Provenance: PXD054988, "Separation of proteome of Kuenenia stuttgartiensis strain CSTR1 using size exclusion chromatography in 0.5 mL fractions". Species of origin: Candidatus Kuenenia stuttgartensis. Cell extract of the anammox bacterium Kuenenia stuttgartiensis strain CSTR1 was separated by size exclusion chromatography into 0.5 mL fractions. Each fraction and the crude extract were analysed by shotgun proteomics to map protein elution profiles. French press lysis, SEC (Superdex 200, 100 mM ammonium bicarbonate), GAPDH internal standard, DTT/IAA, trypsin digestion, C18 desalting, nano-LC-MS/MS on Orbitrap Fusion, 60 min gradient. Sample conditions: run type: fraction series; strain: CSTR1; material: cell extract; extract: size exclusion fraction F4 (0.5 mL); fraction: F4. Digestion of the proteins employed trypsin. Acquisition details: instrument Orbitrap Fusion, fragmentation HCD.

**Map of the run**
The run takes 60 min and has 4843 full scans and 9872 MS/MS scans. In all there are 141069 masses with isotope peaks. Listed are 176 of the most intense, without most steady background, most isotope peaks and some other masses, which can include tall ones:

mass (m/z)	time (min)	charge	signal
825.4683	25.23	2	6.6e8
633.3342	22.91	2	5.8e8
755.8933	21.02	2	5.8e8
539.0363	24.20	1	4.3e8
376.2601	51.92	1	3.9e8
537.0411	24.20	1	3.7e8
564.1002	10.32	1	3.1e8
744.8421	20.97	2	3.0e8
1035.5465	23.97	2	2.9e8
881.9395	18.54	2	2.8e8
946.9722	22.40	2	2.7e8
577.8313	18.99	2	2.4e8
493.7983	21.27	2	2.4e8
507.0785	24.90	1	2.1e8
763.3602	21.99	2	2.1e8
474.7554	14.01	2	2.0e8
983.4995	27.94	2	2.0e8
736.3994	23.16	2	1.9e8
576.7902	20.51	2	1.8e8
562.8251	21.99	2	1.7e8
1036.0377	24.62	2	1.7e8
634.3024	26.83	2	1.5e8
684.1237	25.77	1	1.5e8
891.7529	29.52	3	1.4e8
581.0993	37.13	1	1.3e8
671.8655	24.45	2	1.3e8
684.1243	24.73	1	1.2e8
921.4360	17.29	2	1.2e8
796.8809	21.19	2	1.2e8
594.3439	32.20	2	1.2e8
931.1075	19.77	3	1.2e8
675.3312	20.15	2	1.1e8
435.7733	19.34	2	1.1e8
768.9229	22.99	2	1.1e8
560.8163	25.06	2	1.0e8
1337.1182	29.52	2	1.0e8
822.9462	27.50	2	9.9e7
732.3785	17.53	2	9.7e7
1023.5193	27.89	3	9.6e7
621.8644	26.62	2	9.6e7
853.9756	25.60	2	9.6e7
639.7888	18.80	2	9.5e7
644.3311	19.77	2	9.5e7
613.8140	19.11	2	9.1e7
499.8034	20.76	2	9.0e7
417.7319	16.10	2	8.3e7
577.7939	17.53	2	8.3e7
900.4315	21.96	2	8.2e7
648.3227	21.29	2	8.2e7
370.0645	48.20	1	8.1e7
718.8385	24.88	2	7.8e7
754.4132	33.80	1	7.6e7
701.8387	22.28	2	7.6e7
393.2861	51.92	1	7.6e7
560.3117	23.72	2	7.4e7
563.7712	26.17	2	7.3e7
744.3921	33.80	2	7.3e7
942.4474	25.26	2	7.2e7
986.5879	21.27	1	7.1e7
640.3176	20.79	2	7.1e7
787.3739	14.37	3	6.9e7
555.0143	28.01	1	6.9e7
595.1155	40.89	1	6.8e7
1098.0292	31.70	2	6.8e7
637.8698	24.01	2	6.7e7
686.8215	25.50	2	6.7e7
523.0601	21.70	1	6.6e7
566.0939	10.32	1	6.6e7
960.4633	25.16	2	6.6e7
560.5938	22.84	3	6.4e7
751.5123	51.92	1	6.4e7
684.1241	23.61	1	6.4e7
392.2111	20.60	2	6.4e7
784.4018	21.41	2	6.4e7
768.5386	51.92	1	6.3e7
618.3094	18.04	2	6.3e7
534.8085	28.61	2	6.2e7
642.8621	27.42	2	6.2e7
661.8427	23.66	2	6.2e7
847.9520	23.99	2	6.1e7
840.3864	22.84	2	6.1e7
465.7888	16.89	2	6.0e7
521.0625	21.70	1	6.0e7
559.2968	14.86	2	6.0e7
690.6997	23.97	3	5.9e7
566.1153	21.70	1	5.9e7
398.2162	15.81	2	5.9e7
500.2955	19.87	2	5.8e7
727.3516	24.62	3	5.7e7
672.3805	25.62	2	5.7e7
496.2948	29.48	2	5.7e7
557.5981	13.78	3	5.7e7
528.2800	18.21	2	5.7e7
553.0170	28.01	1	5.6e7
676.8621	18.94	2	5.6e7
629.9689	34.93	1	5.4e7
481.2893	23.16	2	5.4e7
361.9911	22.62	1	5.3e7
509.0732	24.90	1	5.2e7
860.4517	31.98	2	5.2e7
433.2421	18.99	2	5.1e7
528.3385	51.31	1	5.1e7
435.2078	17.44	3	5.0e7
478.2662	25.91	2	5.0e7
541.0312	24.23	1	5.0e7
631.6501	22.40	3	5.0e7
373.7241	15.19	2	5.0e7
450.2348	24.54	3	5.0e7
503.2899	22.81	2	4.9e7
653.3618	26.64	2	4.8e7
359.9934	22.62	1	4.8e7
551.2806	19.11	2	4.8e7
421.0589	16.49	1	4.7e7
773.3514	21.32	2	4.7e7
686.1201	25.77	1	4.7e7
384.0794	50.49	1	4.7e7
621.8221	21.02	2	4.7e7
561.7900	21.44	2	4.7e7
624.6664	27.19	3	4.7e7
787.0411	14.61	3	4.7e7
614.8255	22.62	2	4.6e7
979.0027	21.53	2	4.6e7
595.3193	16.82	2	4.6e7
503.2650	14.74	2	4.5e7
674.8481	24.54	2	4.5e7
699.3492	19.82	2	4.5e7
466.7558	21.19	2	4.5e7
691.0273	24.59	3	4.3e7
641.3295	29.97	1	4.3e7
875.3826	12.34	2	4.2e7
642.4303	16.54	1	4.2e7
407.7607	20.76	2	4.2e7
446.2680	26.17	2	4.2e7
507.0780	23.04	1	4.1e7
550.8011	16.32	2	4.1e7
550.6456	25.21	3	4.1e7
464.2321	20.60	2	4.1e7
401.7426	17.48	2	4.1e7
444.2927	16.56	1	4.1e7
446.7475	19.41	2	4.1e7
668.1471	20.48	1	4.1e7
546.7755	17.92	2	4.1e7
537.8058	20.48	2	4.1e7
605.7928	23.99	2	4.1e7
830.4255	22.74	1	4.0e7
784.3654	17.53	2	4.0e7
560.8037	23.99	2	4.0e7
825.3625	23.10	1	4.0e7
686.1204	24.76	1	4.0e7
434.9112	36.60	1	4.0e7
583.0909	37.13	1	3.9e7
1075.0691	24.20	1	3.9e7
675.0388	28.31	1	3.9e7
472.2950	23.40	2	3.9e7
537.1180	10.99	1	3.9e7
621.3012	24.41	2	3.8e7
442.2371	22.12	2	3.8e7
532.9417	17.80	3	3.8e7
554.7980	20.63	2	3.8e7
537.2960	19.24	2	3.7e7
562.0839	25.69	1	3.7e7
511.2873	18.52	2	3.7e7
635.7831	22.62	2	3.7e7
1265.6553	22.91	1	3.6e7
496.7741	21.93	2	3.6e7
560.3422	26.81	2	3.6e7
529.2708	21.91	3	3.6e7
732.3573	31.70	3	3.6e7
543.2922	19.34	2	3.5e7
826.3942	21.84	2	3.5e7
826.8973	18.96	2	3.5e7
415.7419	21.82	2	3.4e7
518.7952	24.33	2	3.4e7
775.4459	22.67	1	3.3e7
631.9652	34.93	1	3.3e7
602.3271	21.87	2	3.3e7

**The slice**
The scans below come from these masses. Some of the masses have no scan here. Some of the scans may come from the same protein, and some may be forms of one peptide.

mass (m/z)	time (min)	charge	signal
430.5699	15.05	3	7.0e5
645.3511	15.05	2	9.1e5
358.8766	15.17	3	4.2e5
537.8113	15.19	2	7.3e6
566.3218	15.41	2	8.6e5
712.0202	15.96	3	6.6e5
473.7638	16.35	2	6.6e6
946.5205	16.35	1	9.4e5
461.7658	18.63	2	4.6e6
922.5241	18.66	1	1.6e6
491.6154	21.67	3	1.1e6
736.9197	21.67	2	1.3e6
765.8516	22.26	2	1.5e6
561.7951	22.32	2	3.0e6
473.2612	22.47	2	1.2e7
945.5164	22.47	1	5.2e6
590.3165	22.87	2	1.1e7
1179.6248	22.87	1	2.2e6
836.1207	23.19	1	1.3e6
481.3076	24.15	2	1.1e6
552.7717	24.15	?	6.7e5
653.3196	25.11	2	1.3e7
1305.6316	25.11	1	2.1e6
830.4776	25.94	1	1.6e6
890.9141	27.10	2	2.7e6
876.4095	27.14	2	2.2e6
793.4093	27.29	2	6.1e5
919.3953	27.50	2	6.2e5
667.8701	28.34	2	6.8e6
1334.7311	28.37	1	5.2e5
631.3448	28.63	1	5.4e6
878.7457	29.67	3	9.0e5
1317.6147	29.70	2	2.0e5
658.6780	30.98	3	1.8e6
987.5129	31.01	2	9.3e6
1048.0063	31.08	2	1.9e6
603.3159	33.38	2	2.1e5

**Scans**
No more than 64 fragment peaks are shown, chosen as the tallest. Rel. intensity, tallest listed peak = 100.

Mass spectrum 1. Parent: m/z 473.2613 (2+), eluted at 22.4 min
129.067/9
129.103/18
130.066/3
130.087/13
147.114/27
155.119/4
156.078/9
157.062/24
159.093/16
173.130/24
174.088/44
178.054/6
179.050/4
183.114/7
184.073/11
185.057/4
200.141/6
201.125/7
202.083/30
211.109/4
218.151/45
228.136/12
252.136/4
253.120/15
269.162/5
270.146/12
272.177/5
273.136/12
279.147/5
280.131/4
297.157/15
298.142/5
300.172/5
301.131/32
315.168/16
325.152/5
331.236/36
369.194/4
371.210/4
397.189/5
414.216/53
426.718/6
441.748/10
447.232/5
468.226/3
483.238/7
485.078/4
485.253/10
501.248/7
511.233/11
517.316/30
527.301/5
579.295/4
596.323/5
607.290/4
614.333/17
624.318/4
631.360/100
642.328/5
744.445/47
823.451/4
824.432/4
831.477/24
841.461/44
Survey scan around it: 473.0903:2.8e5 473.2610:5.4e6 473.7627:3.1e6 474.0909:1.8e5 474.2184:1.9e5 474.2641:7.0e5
Fragment matches: {"147.114": "y1", "218.151": "y2", "331.236": "y3", "517.316": "y4", "631.360": "y5", "744.445": "y6", "831.477": "y7", "202.083": "b2", "315.168": "b3", "129.103": "y1-H2O", "130.087": "y1-NH3", "200.141": "y2-H2O", "201.125": "y2-NH3", "614.333": "y5-NH3", "184.073": "b2-H2O", "185.057": "b2-NH3", "297.157": "b3-H2O", "298.142": "b3-NH3", "174.088": "a2", "228.136": "IN internal", "272.177": "WL-CO internal", "273.136": "NW-CO internal", "300.172": "WL internal", "301.131": "NW internal", "371.210": "WLA internal", "414.216": "INW internal", "485.253": "NWLA internal", "501.248": "SINW internal", "527.301": "INWL internal", "159.093": "W immonium"}
Possible sequences: {"NSINWLAK": 0.99}

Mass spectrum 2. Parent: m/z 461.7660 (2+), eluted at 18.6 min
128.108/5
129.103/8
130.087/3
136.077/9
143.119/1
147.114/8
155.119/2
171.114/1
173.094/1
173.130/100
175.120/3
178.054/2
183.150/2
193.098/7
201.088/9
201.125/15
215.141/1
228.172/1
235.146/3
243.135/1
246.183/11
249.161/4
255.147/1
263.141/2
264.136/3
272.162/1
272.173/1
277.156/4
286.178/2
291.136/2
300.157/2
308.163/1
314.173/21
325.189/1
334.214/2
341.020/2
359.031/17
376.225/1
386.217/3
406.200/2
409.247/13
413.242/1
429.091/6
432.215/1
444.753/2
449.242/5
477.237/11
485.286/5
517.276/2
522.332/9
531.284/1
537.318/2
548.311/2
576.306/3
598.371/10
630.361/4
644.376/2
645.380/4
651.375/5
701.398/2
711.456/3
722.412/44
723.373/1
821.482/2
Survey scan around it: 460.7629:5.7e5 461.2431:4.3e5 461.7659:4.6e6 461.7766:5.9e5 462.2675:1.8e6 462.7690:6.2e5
Fragment matches: {"147.114": "y1", "246.183": "y2", "409.247": "y3", "522.332": "y4", "651.375": "y5", "722.412": "y6", "821.482": "y7", "201.125": "b2", "272.162": "b3", "129.103": "y1-H2O", "130.087": "y1-NH3", "228.172": "y2-H2O", "173.130": "a2", "143.119": "VA-CO internal", "171.114": "VA internal", "173.094": "AE-CO internal", "201.088": "AE internal", "215.141": "EI-CO internal", "235.146": "YV-CO internal", "243.135": "EI internal", "249.161": "IY-CO internal", "263.141": "YV internal", "277.156": "IY internal", "300.157": "VAE internal", "314.173": "AEI internal", "376.225": "IYV internal", "406.200": "EIY internal", "413.242": "VAEI internal", "477.237": "AEIY internal", "136.077": "Y immonium"}
Possible sequences: {"TVAEIYVK": 0.99}

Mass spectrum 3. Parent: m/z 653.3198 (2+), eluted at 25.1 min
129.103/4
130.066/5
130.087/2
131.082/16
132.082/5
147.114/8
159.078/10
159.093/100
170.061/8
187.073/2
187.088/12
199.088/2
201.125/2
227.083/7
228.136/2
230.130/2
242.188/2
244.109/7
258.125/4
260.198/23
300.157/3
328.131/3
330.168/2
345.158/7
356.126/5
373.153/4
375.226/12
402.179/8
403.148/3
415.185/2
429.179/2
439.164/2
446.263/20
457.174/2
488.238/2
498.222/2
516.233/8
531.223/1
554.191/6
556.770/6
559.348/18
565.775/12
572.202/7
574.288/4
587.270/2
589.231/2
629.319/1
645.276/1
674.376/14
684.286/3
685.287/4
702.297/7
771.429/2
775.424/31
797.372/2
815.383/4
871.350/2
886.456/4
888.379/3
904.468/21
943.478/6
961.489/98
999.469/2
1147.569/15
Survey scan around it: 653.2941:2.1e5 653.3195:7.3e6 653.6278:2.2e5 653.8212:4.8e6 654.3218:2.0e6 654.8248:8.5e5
Fragment matches: {"147.114": "y1", "260.198": "y2", "375.226": "y3", "446.263": "y4", "559.348": "y5", "674.376": "y6", "775.424": "y7", "904.468": "y8", "961.489": "y9", "1147.569": "y10", "574.288": "y10++", "159.078": "b2", "345.158": "b3", "402.179": "b4", "531.223": "b5", "129.103": "y1-H2O", "130.087": "y1-NH3", "242.188": "y2-H2O", "886.456": "y8-H2O", "943.478": "y9-H2O", "565.775": "y10-NH3++", "131.082": "a2", "187.073": "GE internal", "230.130": "AW-CO internal", "244.109": "WG internal", "258.125": "AW internal", "300.157": "DIA internal", "330.168": "TDI internal", "373.153": "WGE internal", "403.148": "GETD internal", "415.185": "DIAD internal", "159.093": "W immonium"}
Possible sequences: {"SAWGETDIADLK": 0.99}

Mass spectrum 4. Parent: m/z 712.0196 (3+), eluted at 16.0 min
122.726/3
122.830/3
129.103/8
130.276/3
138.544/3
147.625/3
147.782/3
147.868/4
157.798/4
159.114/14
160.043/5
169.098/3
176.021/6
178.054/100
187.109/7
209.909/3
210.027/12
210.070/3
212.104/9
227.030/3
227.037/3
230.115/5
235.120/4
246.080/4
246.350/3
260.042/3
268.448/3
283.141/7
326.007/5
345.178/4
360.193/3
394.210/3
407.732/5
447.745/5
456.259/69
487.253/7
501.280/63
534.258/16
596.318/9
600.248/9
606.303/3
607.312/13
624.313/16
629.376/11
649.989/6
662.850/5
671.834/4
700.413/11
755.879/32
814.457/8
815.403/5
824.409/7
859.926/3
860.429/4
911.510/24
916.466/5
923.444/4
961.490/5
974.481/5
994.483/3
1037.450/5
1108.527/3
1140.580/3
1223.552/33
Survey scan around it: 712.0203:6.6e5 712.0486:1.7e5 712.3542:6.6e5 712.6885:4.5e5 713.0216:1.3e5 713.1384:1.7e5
Fragment matches: {"501.280": "y5", "629.376": "y6", "700.413": "y7", "814.457": "y8", "407.732": "y8++", "911.510": "y9", "456.259": "y9++", "1140.580": "y11", "671.834": "y13++", "755.879": "y15++", "824.409": "y16++", "859.926": "y17++", "974.481": "y19++", "649.989": "y19+++", "187.109": "b2", "487.253": "b5", "624.313": "b6", "923.444": "b9", "994.483": "b10", "1108.527": "b11", "1223.552": "b12", "447.745": "y9-NH3++", "815.403": "y16-H2O++", "169.098": "b2-H2O", "159.114": "a2", "596.318": "a6", "212.104": "PN internal", "230.115": "TQ internal", "235.120": "HP internal", "283.141": "PNA internal", "600.248": "PAMAND internal", "860.429": "y17++ isotope"}
Possible sequences: {"SVTQAHPAMANDPNAKPTGAR": 0.99}

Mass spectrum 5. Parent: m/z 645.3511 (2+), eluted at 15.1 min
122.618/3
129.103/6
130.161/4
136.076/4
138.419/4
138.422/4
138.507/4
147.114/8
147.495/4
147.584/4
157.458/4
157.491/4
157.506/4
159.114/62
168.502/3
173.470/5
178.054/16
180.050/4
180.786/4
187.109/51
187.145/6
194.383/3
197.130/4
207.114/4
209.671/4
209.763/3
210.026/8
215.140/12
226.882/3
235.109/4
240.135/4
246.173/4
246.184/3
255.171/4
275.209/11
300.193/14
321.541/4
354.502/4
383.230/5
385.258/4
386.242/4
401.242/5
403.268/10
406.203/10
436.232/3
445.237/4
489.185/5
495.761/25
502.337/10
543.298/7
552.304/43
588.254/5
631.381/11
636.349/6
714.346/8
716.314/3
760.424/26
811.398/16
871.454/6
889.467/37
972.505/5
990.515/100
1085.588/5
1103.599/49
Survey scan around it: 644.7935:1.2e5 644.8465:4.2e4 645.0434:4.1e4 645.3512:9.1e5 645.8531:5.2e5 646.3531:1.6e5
Fragment matches: {"147.114": "y1", "275.209": "y2", "403.268": "y3", "502.337": "y4", "631.381": "y5", "760.424": "y6", "889.467": "y7", "445.237": "y7++", "990.515": "y8", "495.761": "y8++", "1103.599": "y9", "552.304": "y9++", "187.109": "b2", "300.193": "b3", "401.242": "b4", "129.103": "y1-H2O", "385.258": "y3-H2O", "386.242": "y3-NH3", "871.454": "y7-H2O", "436.232": "y7-H2O++", "972.505": "y8-H2O", "1085.588": "y9-H2O", "543.298": "y9-H2O++", "383.230": "b4-H2O", "159.114": "a2", "636.349": "precursor-H2O++", "187.145": "IT-CO internal", "197.130": "IT-H2O internal", "215.140": "IT internal", "489.185": "TEEE internal"}
Possible sequences: {"SVITEEEVQKK": 0.99}

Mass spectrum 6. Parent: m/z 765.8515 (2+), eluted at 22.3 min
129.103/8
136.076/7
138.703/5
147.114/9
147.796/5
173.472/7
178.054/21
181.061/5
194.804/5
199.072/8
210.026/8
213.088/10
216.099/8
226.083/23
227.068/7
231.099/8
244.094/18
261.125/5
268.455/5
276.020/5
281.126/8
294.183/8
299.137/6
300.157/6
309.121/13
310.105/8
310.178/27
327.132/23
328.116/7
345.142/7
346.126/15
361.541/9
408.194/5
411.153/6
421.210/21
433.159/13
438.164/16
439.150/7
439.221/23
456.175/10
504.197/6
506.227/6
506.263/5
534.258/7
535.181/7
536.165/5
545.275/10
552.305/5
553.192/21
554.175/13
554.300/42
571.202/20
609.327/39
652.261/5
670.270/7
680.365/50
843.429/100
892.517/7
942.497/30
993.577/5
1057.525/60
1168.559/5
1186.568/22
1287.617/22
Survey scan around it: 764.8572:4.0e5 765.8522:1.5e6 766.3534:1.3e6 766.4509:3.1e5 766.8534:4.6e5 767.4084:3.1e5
Fragment matches: {"147.114": "y1", "310.178": "y2", "439.221": "y3", "552.305": "y4", "609.327": "y5", "680.365": "y6", "843.429": "y7", "942.497": "y8", "1057.525": "y9", "1186.568": "y10", "1287.617": "y11", "244.094": "b2", "345.142": "b3", "129.103": "y1-H2O", "421.210": "y3-H2O", "1168.559": "y10-H2O", "226.083": "b2-H2O", "227.068": "b2-NH3", "327.132": "b3-H2O", "328.116": "b3-NH3", "456.175": "b4-H2O", "571.202": "b5-H2O", "670.270": "b6-H2O", "216.099": "a2", "213.088": "TE-H2O internal", "231.099": "TE internal", "300.157": "GIE internal", "346.126": "TED internal", "136.076": "Y immonium"}
Possible sequences: {"ENTEDVYAGIEYK": 0.99}

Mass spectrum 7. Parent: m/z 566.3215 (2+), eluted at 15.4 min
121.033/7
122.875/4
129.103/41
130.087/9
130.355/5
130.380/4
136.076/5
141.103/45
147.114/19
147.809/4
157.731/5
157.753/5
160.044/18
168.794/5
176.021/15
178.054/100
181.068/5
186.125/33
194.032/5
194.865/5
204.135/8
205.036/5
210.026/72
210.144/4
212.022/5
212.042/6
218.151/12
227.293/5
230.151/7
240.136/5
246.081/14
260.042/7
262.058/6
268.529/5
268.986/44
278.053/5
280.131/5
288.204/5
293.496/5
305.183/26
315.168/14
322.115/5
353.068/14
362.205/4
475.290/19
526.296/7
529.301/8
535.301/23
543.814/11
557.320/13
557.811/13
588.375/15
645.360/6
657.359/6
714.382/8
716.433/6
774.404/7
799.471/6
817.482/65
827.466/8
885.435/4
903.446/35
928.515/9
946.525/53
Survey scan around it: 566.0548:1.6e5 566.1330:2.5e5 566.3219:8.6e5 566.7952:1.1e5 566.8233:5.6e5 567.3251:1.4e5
Fragment matches: {"147.114": "y1", "218.151": "y2", "305.183": "y3", "475.290": "y5", "588.375": "y6", "716.433": "y7", "817.482": "y8", "946.525": "y9", "186.125": "b1", "315.168": "b2", "657.359": "b5", "714.382": "b6", "827.466": "b7", "129.103": "y1-H2O", "130.087": "y1-NH3", "799.471": "y8-H2O", "928.515": "y9-H2O", "557.320": "precursor-H2O++", "557.811": "precursor-NH3++"}
Possible sequences: {"[Carbamidomethyl]-KETQLGISAK": 0.75, "K[Carbamidomethyl]ETQLGISAK": 0.10}
Too few site-determining ions to place the modification firmly.

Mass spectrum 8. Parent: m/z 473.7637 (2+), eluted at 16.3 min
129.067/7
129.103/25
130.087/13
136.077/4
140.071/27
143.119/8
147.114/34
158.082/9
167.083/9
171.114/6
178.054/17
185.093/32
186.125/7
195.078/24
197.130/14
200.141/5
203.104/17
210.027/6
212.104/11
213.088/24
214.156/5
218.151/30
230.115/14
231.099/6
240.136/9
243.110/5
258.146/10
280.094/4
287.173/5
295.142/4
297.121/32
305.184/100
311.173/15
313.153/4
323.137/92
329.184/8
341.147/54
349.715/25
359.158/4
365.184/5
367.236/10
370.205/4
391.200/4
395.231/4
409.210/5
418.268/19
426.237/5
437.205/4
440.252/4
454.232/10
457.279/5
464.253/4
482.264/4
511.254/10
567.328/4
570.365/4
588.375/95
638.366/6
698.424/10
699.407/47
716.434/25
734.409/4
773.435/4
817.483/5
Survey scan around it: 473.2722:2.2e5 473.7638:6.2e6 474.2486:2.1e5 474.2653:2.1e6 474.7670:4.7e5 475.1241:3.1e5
Fragment matches: {"147.114": "y1", "218.151": "y2", "305.184": "y3", "418.268": "y4", "588.375": "y6", "716.434": "y7", "817.483": "y8", "231.099": "b2", "359.158": "b3", "129.103": "y1-H2O", "130.087": "y1-NH3", "200.141": "y2-H2O", "287.173": "y3-H2O", "457.279": "y5-H2O", "570.365": "y6-H2O", "698.424": "y7-H2O", "699.407": "y7-NH3", "349.715": "y7-H2O++", "213.088": "b2-H2O", "341.147": "b3-H2O", "454.232": "b4-H2O", "511.254": "b5-H2O", "203.104": "a2", "143.119": "LG-CO internal", "171.114": "LG internal", "212.104": "TQ-H2O internal", "230.115": "TQ internal", "240.136": "GIS-H2O internal", "258.146": "GIS internal", "329.184": "GISA internal"}
Possible sequences: {"ETQLGISAK": 0.99}

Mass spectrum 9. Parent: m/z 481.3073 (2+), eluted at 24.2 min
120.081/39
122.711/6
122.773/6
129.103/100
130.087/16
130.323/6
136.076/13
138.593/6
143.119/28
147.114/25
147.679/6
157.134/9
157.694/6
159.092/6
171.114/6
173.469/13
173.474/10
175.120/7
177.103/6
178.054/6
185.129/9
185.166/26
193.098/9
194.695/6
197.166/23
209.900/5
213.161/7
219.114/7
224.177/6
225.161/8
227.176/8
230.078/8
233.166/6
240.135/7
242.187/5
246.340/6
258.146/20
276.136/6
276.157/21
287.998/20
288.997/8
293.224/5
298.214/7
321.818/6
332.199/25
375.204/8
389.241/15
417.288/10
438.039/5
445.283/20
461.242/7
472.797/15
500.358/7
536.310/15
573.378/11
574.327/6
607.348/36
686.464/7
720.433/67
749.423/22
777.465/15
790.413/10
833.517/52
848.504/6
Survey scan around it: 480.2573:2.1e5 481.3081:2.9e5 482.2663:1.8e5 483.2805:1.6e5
Fragment matches: {"147.114": "y1", "276.157": "y2", "389.241": "y3", "536.310": "y4", "607.348": "y5", "720.433": "y6", "833.517": "y7", "242.187": "b2", "573.378": "b5", "686.464": "b6", "129.103": "y1-H2O", "130.087": "y1-NH3", "258.146": "y2-H2O", "224.177": "b2-H2O", "225.161": "b2-NH3", "472.797": "precursor-NH3++", "298.214": "LIA internal", "332.199": "IAF internal", "445.283": "LIAF internal", "461.242": "AFIE internal", "120.081": "F immonium"}
Possible sequences: {"KLIAFIEK": 0.99}

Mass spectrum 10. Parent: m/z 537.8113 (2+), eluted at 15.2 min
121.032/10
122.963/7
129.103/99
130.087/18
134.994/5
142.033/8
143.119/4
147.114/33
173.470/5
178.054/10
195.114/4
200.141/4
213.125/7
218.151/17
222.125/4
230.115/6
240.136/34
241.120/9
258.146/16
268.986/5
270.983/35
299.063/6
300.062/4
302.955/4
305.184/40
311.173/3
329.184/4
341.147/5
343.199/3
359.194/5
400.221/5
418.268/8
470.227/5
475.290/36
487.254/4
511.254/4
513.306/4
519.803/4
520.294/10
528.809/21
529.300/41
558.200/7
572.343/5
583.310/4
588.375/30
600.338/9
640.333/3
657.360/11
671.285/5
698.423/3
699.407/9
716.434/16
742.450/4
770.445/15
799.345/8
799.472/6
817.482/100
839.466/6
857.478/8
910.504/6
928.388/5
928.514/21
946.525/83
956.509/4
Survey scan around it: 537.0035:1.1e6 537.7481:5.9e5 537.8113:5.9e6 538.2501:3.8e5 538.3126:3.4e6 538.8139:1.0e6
Against scan 8, the neutral mass is about 128.10 Da heavier. The peaks in common include that scan's y1, y2, y3, y4, y6, y7 and y8. Moved by the same mass: scan 8's b2 to 359.194 (b3 here), b3 to 487.254 (b4 here).
Fragment matches: {"147.114": "y1", "218.151": "y2", "305.184": "y3", "418.268": "y4", "475.290": "y5", "588.375": "y6", "716.434": "y7", "817.482": "y8", "946.525": "y9", "258.146": "b2", "359.194": "b3", "487.254": "b4", "600.338": "b5", "657.360": "b6", "329.184": "b6++", "770.445": "b7", "857.478": "b8", "928.514": "b9", "129.103": "y1-H2O", "130.087": "y1-NH3", "200.141": "y2-H2O", "698.423": "y7-H2O", "699.407": "y7-NH3", "799.472": "y8-H2O", "240.136": "b2-H2O", "241.120": "b2-NH3", "470.227": "b4-NH3", "583.310": "b5-NH3", "640.333": "b6-NH3", "839.466": "b8-H2O", "910.504": "b9-H2O", "572.343": "a5", "742.450": "a7", "528.809": "precursor-H2O++", "529.300": "precursor-NH3++", "230.115": "TQ internal", "343.199": "TQL internal", "400.221": "TQLG internal"}
Possible sequences: {"KETQLGISAK": 0.99}

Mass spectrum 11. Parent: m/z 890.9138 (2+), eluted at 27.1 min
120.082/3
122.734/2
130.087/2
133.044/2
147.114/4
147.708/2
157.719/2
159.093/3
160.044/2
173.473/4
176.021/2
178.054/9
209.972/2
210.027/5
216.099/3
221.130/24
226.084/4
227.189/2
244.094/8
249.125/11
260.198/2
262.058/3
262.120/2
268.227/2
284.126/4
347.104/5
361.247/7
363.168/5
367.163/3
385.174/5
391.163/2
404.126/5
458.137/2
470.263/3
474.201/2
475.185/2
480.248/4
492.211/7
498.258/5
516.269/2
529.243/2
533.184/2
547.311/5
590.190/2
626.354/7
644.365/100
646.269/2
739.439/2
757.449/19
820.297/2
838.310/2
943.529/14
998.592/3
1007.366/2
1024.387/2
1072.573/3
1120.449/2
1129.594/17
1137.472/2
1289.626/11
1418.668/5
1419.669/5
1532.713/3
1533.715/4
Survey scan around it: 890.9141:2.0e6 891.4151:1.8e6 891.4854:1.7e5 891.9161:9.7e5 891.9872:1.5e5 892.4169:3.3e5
Fragment matches: {"147.114": "y1", "260.198": "y2", "361.247": "y3", "547.311": "y5", "644.365": "y6", "757.449": "y7", "943.529": "y8", "1072.573": "y9", "1129.594": "y10", "1289.626": "y11", "1418.668": "y12", "1532.713": "y13", "249.125": "b2", "363.168": "b3", "492.211": "b4", "838.310": "b7", "1024.387": "b8", "1137.472": "b9", "130.087": "y1-NH3", "626.354": "y6-H2O", "739.439": "y7-H2O", "474.201": "b4-H2O", "475.185": "b4-NH3", "820.297": "b7-H2O", "1007.366": "b8-NH3", "1120.449": "b9-NH3", "221.130": "a2", "216.099": "NE-CO internal", "226.084": "NE-H2O internal", "244.094": "NE internal", "262.120": "FN internal", "284.126": "PGE internal", "347.104": "EC[Carbamidomethyl]G internal", "385.174": "PGET internal", "391.163": "FNE internal", "404.126": "NEC[Carbamidomethyl] internal", "498.258": "PGETL internal", "533.184": "C[Carbamidomethyl]GEW internal", "120.082": "F immonium", "133.044": "C(cam) immonium", "159.093": "W immonium", "1419.669": "y12 isotope", "1533.715": "y13 isotope"}
Possible sequences: {"TFNEC[Carbamidomethyl]GEWLPGETLK": 0.99}

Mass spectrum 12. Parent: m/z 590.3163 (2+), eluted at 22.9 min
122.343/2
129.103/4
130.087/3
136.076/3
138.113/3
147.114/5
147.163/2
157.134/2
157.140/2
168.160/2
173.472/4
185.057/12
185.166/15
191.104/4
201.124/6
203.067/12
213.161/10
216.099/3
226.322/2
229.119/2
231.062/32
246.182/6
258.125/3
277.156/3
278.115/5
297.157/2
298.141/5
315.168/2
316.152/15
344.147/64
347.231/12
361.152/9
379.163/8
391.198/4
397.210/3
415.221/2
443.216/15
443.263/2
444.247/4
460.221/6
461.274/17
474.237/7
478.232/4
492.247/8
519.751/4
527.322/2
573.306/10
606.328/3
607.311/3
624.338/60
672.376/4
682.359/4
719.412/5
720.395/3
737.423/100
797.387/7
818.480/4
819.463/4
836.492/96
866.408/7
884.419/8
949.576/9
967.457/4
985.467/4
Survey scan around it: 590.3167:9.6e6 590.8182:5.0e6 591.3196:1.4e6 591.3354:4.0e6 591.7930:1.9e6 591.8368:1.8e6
Fragment matches: {"147.114": "y1", "246.182": "y2", "347.231": "y3", "461.274": "y4", "624.338": "y5", "737.423": "y6", "836.492": "y7", "949.576": "y8", "231.062": "b2", "344.147": "b3", "443.216": "b4", "129.103": "y1-H2O", "130.087": "y1-NH3", "443.263": "y4-H2O", "444.247": "y4-NH3", "606.328": "y5-H2O", "607.311": "y5-NH3", "719.412": "y6-H2O", "720.395": "y6-NH3", "818.480": "y7-H2O", "819.463": "y7-NH3", "203.067": "a2", "316.152": "a3", "415.221": "a4", "185.166": "IV-CO internal", "201.124": "TV internal", "213.161": "IV internal", "216.099": "NT internal", "229.119": "DI internal", "277.156": "IY internal", "278.115": "YN internal", "297.157": "NTV-H2O internal", "315.168": "NTV internal", "361.152": "YNT-H2O internal", "379.163": "YNT internal", "391.198": "IYN internal", "478.232": "YNTV internal", "492.247": "IYNT internal", "136.076": "Y immonium"}
Possible sequences: {"DDIVIYNTVK": 0.99}

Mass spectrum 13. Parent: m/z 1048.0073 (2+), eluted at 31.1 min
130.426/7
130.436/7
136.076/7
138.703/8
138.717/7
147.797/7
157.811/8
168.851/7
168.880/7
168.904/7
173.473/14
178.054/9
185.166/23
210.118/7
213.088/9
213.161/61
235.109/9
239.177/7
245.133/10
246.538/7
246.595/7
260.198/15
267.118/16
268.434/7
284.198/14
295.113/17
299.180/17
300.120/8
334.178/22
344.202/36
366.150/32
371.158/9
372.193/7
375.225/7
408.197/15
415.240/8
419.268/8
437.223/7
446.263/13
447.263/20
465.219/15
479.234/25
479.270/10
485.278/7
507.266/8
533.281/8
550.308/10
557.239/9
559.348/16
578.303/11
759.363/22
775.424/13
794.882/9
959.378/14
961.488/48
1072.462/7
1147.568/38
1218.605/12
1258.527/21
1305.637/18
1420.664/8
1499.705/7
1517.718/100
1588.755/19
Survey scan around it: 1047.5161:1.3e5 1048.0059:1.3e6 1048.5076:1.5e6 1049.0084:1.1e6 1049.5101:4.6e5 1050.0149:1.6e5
Compared with scan 3, this peptide measures about 789.37 Da heavier. Shared peaks include scan 3's y2, y3, y4, y5, y7, y9 and y10.
Fragment matches: {"260.198": "y2", "375.225": "y3", "446.263": "y4", "559.348": "y5", "775.424": "y7", "961.488": "y9", "1147.568": "y10", "1218.605": "y11", "1305.637": "y12", "1420.664": "y13", "1517.718": "y14", "759.363": "y14++", "1588.755": "y15", "794.882": "y15++", "213.161": "b2", "344.202": "b3", "507.266": "b4", "578.303": "b5", "1499.705": "y14-H2O", "185.166": "a2", "479.270": "a4", "550.308": "a5", "213.088": "PD internal", "235.109": "YA internal", "245.133": "LM internal", "267.118": "MY-CO internal", "295.113": "MY internal", "300.120": "PDS internal", "366.150": "MYA internal", "371.158": "APDS internal", "408.197": "LMY internal", "479.234": "LMYA internal", "557.239": "PDSAW internal", "136.076": "Y immonium"}
Possible sequences: {"VLMYAPDSAWGETDIADLK": 0.99}

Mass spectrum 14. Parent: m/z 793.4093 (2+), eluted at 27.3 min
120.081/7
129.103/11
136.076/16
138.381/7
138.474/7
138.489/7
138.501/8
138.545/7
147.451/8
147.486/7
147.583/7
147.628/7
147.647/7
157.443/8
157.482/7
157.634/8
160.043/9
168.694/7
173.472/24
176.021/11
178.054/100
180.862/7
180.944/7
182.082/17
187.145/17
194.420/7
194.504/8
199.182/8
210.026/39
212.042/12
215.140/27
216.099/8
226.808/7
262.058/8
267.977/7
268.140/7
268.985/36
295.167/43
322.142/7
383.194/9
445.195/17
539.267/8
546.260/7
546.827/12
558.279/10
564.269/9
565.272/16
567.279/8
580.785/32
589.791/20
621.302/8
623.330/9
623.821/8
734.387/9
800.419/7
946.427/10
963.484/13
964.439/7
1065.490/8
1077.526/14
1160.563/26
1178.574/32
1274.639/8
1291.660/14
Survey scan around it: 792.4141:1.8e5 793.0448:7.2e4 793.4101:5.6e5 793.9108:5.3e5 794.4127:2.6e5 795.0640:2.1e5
Fragment matches: {"182.082": "y1", "295.167": "y2", "215.140": "b2", "445.195": "b4", "558.279": "b5", "800.419": "b7", "963.484": "b8", "1077.526": "b9", "539.267": "b9++", "1178.574": "b10", "589.791": "b10++", "1291.660": "b11", "1160.563": "b10-H2O", "580.785": "b10-H2O++", "1274.639": "b11-NH3", "187.145": "a2", "136.076": "Y immonium"}
Possible sequences: {"ITDDLKNYNTILY": 0.99}

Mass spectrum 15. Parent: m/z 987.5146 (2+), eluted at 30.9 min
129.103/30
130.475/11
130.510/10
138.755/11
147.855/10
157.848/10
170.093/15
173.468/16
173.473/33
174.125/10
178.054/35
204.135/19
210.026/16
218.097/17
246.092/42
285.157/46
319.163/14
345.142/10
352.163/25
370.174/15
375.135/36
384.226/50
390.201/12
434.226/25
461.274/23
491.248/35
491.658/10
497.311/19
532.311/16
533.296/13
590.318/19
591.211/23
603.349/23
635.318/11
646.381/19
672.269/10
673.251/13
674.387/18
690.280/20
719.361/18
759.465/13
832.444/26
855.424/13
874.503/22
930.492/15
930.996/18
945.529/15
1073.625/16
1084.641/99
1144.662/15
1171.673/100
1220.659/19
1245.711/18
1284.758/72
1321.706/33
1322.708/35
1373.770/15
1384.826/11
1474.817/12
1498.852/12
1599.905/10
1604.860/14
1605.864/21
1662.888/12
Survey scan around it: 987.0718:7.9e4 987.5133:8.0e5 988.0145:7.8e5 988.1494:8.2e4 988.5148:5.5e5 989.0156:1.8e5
Fragment matches: {"461.274": "y4", "532.311": "y5", "603.349": "y6", "674.387": "y7", "874.503": "y9", "1084.641": "y11", "1171.673": "y12", "1284.758": "y13", "1498.852": "y15", "1599.905": "y16", "930.492": "y18++", "246.092": "b2", "375.135": "b3", "591.211": "b5", "690.280": "b6", "129.103": "y1-H2O", "672.269": "b6-H2O", "673.251": "b6-NH3", "218.097": "a2", "930.996": "y18++ isotope"}
Possible sequences: {"NMETDVLSPISLAAASQVK": 0.99}

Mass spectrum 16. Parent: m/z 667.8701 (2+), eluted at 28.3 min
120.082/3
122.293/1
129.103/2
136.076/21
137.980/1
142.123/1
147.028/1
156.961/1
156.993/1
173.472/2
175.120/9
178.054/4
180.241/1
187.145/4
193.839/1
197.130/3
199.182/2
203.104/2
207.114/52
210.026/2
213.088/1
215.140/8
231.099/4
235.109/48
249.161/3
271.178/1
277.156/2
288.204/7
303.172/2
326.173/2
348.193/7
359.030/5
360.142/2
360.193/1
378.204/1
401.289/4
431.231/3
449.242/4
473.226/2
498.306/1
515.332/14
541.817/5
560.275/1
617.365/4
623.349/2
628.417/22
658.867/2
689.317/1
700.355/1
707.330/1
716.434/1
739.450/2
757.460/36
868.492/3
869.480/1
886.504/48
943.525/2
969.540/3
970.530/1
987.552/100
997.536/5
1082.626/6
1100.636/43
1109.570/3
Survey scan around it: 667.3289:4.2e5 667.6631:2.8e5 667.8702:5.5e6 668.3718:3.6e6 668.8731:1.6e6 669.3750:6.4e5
Fragment matches: {"175.120": "y1", "288.204": "y2", "401.289": "y3", "515.332": "y4", "628.417": "y5", "757.460": "y6", "886.504": "y7", "987.552": "y8", "1100.636": "y9", "235.109": "b2", "348.193": "b3", "449.242": "b4", "707.330": "b6", "271.178": "y2-NH3", "498.306": "y4-NH3", "739.450": "y6-H2O", "868.492": "y7-H2O", "869.480": "y7-NH3", "969.540": "y8-H2O", "970.530": "y8-NH3", "1082.626": "y9-H2O", "541.817": "y9-H2O++", "623.349": "y10-H2O++", "431.231": "b4-H2O", "560.275": "b5-H2O", "689.317": "b6-H2O", "207.114": "a2", "658.867": "precursor-H2O++", "187.145": "LT-CO internal", "197.130": "LT-H2O internal", "203.104": "TE-CO internal", "213.088": "TE-H2O internal", "215.140": "LT internal", "231.099": "TE internal", "249.161": "YL-CO internal", "277.156": "YL internal", "360.142": "TEE internal", "360.193": "YLT-H2O internal", "378.204": "YLT internal", "473.226": "LTEE internal", "136.076": "Y immonium"}
Possible sequences: {"AYLTEELNIIR": 0.99}

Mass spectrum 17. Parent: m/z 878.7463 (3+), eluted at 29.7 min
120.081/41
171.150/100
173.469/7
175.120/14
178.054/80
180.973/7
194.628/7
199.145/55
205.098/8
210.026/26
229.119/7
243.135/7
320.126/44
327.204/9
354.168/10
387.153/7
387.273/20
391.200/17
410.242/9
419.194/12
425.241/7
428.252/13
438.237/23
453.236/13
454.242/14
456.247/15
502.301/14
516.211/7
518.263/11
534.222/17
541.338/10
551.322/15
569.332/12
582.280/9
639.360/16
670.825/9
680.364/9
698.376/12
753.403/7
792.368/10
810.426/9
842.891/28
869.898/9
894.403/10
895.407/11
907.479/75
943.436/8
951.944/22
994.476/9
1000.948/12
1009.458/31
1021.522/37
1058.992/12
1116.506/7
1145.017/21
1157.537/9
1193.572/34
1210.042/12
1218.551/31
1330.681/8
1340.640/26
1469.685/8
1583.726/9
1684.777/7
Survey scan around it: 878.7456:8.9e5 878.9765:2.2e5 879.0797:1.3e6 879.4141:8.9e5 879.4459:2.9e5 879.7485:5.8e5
Fragment matches: {"175.120": "y1", "387.273": "y3", "502.301": "y4", "639.360": "y5", "753.403": "y6", "810.426": "y7", "907.479": "y8", "454.242": "y8++", "1021.522": "y9", "1193.572": "y11", "1340.640": "y12", "670.825": "y12++", "1469.685": "y13", "1583.726": "y14", "792.368": "y14++", "1684.777": "y15", "842.891": "y15++", "951.944": "y17++", "1009.458": "y18++", "1058.992": "y19++", "1116.506": "y20++", "1145.017": "y21++", "1218.551": "y22++", "199.145": "b2", "518.263": "b5", "869.898": "y16-NH3++", "943.436": "y17-NH3++", "1000.948": "y18-NH3++", "1210.042": "y22-NH3++", "171.150": "a2", "205.098": "FG internal", "229.119": "DL internal", "320.126": "FGD internal", "387.153": "GDVD internal", "419.194": "VFGD internal", "120.081": "F immonium"}
Possible sequences: {"VVFGDVDFATNEFGDNPGNHDLVR": 0.99}

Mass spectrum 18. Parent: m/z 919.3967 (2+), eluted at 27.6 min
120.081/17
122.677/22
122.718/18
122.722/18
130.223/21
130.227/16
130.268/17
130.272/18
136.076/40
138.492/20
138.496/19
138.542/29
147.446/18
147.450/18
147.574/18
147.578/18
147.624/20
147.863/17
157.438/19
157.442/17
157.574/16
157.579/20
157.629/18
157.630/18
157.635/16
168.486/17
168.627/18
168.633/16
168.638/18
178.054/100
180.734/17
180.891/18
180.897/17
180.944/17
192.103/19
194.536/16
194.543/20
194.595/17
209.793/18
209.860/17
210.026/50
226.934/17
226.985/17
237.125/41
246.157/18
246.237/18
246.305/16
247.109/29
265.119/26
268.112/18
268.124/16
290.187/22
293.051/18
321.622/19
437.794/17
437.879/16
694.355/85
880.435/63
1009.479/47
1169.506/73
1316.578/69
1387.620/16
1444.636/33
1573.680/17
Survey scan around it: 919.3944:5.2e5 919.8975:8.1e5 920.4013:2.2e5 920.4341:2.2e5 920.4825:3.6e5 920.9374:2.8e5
Fragment matches: {"246.157": "y2", "694.355": "y6", "880.435": "y7", "1009.479": "y8", "1169.506": "y9", "1316.578": "y10", "1387.620": "y11", "1444.636": "y12", "1573.680": "y13", "265.119": "b2", "247.109": "b2-H2O", "237.125": "a2", "120.081": "F immonium", "136.076": "Y immonium"}
Possible sequences: {"YTEGAFC[Carbamidomethyl]EWGYEVAR": 0.99}

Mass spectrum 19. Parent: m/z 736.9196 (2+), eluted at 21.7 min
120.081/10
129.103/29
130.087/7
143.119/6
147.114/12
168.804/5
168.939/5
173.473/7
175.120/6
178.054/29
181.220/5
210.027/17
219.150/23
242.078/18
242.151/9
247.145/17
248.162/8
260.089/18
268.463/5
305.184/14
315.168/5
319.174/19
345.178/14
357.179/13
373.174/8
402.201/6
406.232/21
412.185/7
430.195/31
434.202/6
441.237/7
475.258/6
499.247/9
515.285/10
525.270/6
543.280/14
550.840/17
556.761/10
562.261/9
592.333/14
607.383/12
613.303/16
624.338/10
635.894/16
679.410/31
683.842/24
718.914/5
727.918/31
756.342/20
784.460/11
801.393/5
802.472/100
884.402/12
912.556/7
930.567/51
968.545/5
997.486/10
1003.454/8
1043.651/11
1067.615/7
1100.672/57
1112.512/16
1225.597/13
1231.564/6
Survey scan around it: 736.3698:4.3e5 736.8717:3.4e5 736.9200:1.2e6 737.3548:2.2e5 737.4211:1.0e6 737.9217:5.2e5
Fragment matches: {"147.114": "y1", "248.162": "y2", "305.184": "y3", "406.232": "y4", "592.333": "y6", "802.472": "y8", "930.567": "y9", "1043.651": "y10", "1100.672": "y11", "550.840": "y11++", "607.383": "y12++", "635.894": "y13++", "679.410": "y14++", "260.089": "b3", "373.174": "b4", "430.195": "b5", "543.280": "b6", "968.545": "b10", "1067.615": "b11", "129.103": "y1-H2O", "130.087": "y1-NH3", "784.460": "y8-H2O", "912.556": "y9-H2O", "242.078": "b3-H2O", "412.185": "b5-H2O", "525.270": "b6-H2O", "345.178": "a4", "402.201": "a5", "515.285": "a6", "727.918": "precursor-H2O++", "315.168": "SGIG internal"}
Possible sequences: {"DSGIGIKPISVTGTK": 0.99}

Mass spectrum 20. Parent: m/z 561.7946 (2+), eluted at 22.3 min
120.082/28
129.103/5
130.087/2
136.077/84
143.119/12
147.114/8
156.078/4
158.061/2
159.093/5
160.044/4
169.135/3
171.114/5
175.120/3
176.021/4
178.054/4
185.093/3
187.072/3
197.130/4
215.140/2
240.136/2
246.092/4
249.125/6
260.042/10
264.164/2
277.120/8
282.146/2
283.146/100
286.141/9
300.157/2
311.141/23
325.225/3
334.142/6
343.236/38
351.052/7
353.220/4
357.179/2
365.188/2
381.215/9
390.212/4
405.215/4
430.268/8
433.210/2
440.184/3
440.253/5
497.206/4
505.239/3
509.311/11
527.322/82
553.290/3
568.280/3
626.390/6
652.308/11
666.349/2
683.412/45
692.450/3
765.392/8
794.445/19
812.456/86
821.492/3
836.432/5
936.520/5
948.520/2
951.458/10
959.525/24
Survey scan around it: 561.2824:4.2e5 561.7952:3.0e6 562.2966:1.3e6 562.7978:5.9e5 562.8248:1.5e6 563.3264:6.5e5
Fragment matches: {"147.114": "y1", "343.236": "y3", "430.268": "y4", "527.322": "y5", "264.164": "y5++", "626.390": "y6", "683.412": "y7", "812.456": "y8", "959.525": "y9", "311.141": "b2", "440.184": "b3", "497.206": "b4", "129.103": "y1-H2O", "130.087": "y1-NH3", "325.225": "y3-H2O", "509.311": "y5-H2O", "794.445": "y8-H2O", "283.146": "a2", "553.290": "precursor-NH3++", "169.135": "VP-CO internal", "185.093": "PS internal", "187.072": "EG internal", "197.130": "VP internal", "249.125": "FE-CO internal", "277.120": "FE internal", "282.146": "PSP internal", "286.141": "EGV internal", "334.142": "FEG internal", "381.215": "VPSP internal", "433.210": "FEGV internal", "120.082": "F immonium", "136.077": "Y immonium"}
Possible sequences: {"YFEGVPSPVK": 0.99}

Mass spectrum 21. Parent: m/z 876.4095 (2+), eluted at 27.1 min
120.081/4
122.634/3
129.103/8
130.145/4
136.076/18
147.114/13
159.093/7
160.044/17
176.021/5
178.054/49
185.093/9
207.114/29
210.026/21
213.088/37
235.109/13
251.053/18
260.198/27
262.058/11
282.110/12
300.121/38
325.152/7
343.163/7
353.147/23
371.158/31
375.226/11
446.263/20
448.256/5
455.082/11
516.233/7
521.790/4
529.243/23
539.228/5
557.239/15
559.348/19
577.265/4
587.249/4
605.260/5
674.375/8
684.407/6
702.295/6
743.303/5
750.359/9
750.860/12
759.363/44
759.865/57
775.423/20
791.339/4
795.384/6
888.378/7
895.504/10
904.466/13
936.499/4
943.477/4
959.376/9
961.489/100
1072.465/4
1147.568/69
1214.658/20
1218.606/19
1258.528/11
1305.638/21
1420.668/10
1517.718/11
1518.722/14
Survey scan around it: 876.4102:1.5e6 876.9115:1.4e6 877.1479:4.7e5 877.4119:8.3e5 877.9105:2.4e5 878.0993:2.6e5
Compared with scan 13, this peptide measures about 343.20 Da lighter. Shared peaks include scan 13's y7, y9, y10, y11, y12, y13, y14 and y14++. Shifted by that mass: scan 13's b5 to 235.109 (b2 here).
Fragment matches: {"147.114": "y1", "260.198": "y2", "375.226": "y3", "446.263": "y4", "559.348": "y5", "674.375": "y6", "775.423": "y7", "904.466": "y8", "961.489": "y9", "1147.568": "y10", "1218.606": "y11", "1305.638": "y12", "1420.668": "y13", "1517.718": "y14", "759.363": "y14++", "235.109": "b2", "605.260": "b6", "791.339": "b7", "129.103": "y1-H2O", "943.477": "y9-H2O", "750.359": "y14-H2O++", "587.249": "b6-H2O", "207.114": "a2", "577.265": "a6", "185.093": "PD-CO internal", "213.088": "PD internal", "282.110": "PDS-H2O internal", "300.121": "PDS internal", "371.158": "APDS internal", "557.239": "PDSAW internal", "136.076": "Y immonium", "159.093": "W immonium", "750.860": "y14-H2O++ isotope", "759.865": "y14++ isotope", "1518.722": "y14 isotope"}
Possible sequences: {"YAPDSAWGETDIADLK": 0.99}

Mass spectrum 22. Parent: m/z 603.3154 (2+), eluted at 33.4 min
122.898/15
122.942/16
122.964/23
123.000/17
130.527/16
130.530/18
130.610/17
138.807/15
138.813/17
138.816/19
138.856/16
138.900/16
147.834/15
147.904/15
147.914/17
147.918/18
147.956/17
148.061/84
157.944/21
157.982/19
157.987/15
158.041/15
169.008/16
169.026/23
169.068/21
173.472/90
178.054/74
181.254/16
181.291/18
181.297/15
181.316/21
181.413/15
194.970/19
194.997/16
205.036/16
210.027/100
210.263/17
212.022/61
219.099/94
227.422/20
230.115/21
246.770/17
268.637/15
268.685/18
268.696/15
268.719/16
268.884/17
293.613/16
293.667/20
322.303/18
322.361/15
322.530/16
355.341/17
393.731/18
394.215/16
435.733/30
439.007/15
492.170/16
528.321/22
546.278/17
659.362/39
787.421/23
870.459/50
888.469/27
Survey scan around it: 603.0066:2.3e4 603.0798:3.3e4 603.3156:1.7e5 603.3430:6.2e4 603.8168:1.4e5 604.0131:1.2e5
Fragment matches: {"148.061": "y1", "219.099": "y2", "546.278": "b5", "659.362": "b6", "787.421": "b7", "888.469": "b8", "870.459": "b8-H2O", "528.321": "PLFGI internal"}
Possible sequences: {"MPLFGIQTVAE": 0.99}

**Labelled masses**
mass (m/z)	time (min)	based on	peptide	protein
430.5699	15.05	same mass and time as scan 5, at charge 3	SVITEEEVQKK	icdA
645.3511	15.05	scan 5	SVITEEEVQKK	icdA
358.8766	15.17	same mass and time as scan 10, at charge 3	KETQLGISAK	Uncharacterized protein (Q1Q2S9)
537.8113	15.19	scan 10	KETQLGISAK	Uncharacterized protein (Q1Q2S9)
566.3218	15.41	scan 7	[Carbamidomethyl]-KETQLGISAK (site uncertain)	Uncharacterized protein (Q1Q2S9)
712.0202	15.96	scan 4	SVTQAHPAMANDPNAKPTGAR	Uncharacterized protein (Q1Q2S9)
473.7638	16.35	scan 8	ETQLGISAK	Uncharacterized protein (Q1Q2S9)
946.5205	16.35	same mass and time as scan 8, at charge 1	ETQLGISAK	Uncharacterized protein (Q1Q2S9)
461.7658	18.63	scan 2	TVAEIYVK	Uncharacterized protein (Q1Q2S9)
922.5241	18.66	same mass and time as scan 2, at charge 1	TVAEIYVK	Uncharacterized protein (Q1Q2S9)
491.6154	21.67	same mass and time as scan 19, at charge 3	DSGIGIKPISVTGTK	icdA
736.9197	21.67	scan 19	DSGIGIKPISVTGTK	icdA
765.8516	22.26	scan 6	ENTEDVYAGIEYK	icdA
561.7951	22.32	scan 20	YFEGVPSPVK	icdA
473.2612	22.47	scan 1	NSINWLAK	Uncharacterized protein (Q1Q2S9)
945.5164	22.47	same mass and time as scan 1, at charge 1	NSINWLAK	Uncharacterized protein (Q1Q2S9)
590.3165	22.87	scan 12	DDIVIYNTVK	Uncharacterized protein (Q1Q2S9)
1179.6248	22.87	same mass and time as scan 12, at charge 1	DDIVIYNTVK	Uncharacterized protein (Q1Q2S9)
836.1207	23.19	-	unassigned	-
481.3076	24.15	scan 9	KLIAFIEK	icdA
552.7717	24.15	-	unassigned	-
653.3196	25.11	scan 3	SAWGETDIADLK	Uncharacterized protein (Q1Q2S9)
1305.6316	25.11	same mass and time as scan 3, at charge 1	SAWGETDIADLK	Uncharacterized protein (Q1Q2S9)
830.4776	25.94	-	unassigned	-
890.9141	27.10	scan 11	TFNEC[Carbamidomethyl]GEWLPGETLK	icdA
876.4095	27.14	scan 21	YAPDSAWGETDIADLK	Uncharacterized protein (Q1Q2S9)
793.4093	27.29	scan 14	ITDDLKNYNTILY	Uncharacterized protein (Q1Q2S9)
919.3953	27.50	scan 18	YTEGAFC[Carbamidomethyl]EWGYEVAR	icdA
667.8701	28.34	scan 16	AYLTEELNIIR	Uncharacterized protein (Q1Q2S9)
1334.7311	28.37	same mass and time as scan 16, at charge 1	AYLTEELNIIR	Uncharacterized protein (Q1Q2S9)
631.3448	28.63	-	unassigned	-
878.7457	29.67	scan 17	VVFGDVDFATNEFGDNPGNHDLVR	Uncharacterized protein (Q1Q2S9)
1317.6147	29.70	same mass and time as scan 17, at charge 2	VVFGDVDFATNEFGDNPGNHDLVR	Uncharacterized protein (Q1Q2S9)
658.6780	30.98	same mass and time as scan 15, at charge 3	NMETDVLSPISLAAASQVK	Uncharacterized protein (Q1Q2S9)
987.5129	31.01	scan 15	NMETDVLSPISLAAASQVK	Uncharacterized protein (Q1Q2S9)
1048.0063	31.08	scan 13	VLMYAPDSAWGETDIADLK	Uncharacterized protein (Q1Q2S9)
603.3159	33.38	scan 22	MPLFGIQTVAE	Uncharacterized protein (Q1Q2S9)

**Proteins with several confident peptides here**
- Scans 1, 2, 3, 4, 7, 8, 10, 12, 13, 14, 15, 16, 17, 21 and 22: 14 peptides of Uncharacterized protein (kuste3558, Q1Q2S9, Kuenenia stuttgartiensis). These scans cover residues 303-313, 351-375, 384-396, 416-434, 441-459, 464-484 and 486-527 of its 569 residues.
- Scans 5, 6, 9, 11, 18, 19 and 20: 7 peptides of Isocitrate dehydrogenase [NADP] (icdA, Q1Q2X7, Kuenenia stuttgartiensis). These scans cover residues 84-98, 141-150, 162-174, 182-189, 198-212, 241-255 and 261-271 of its 423 residues.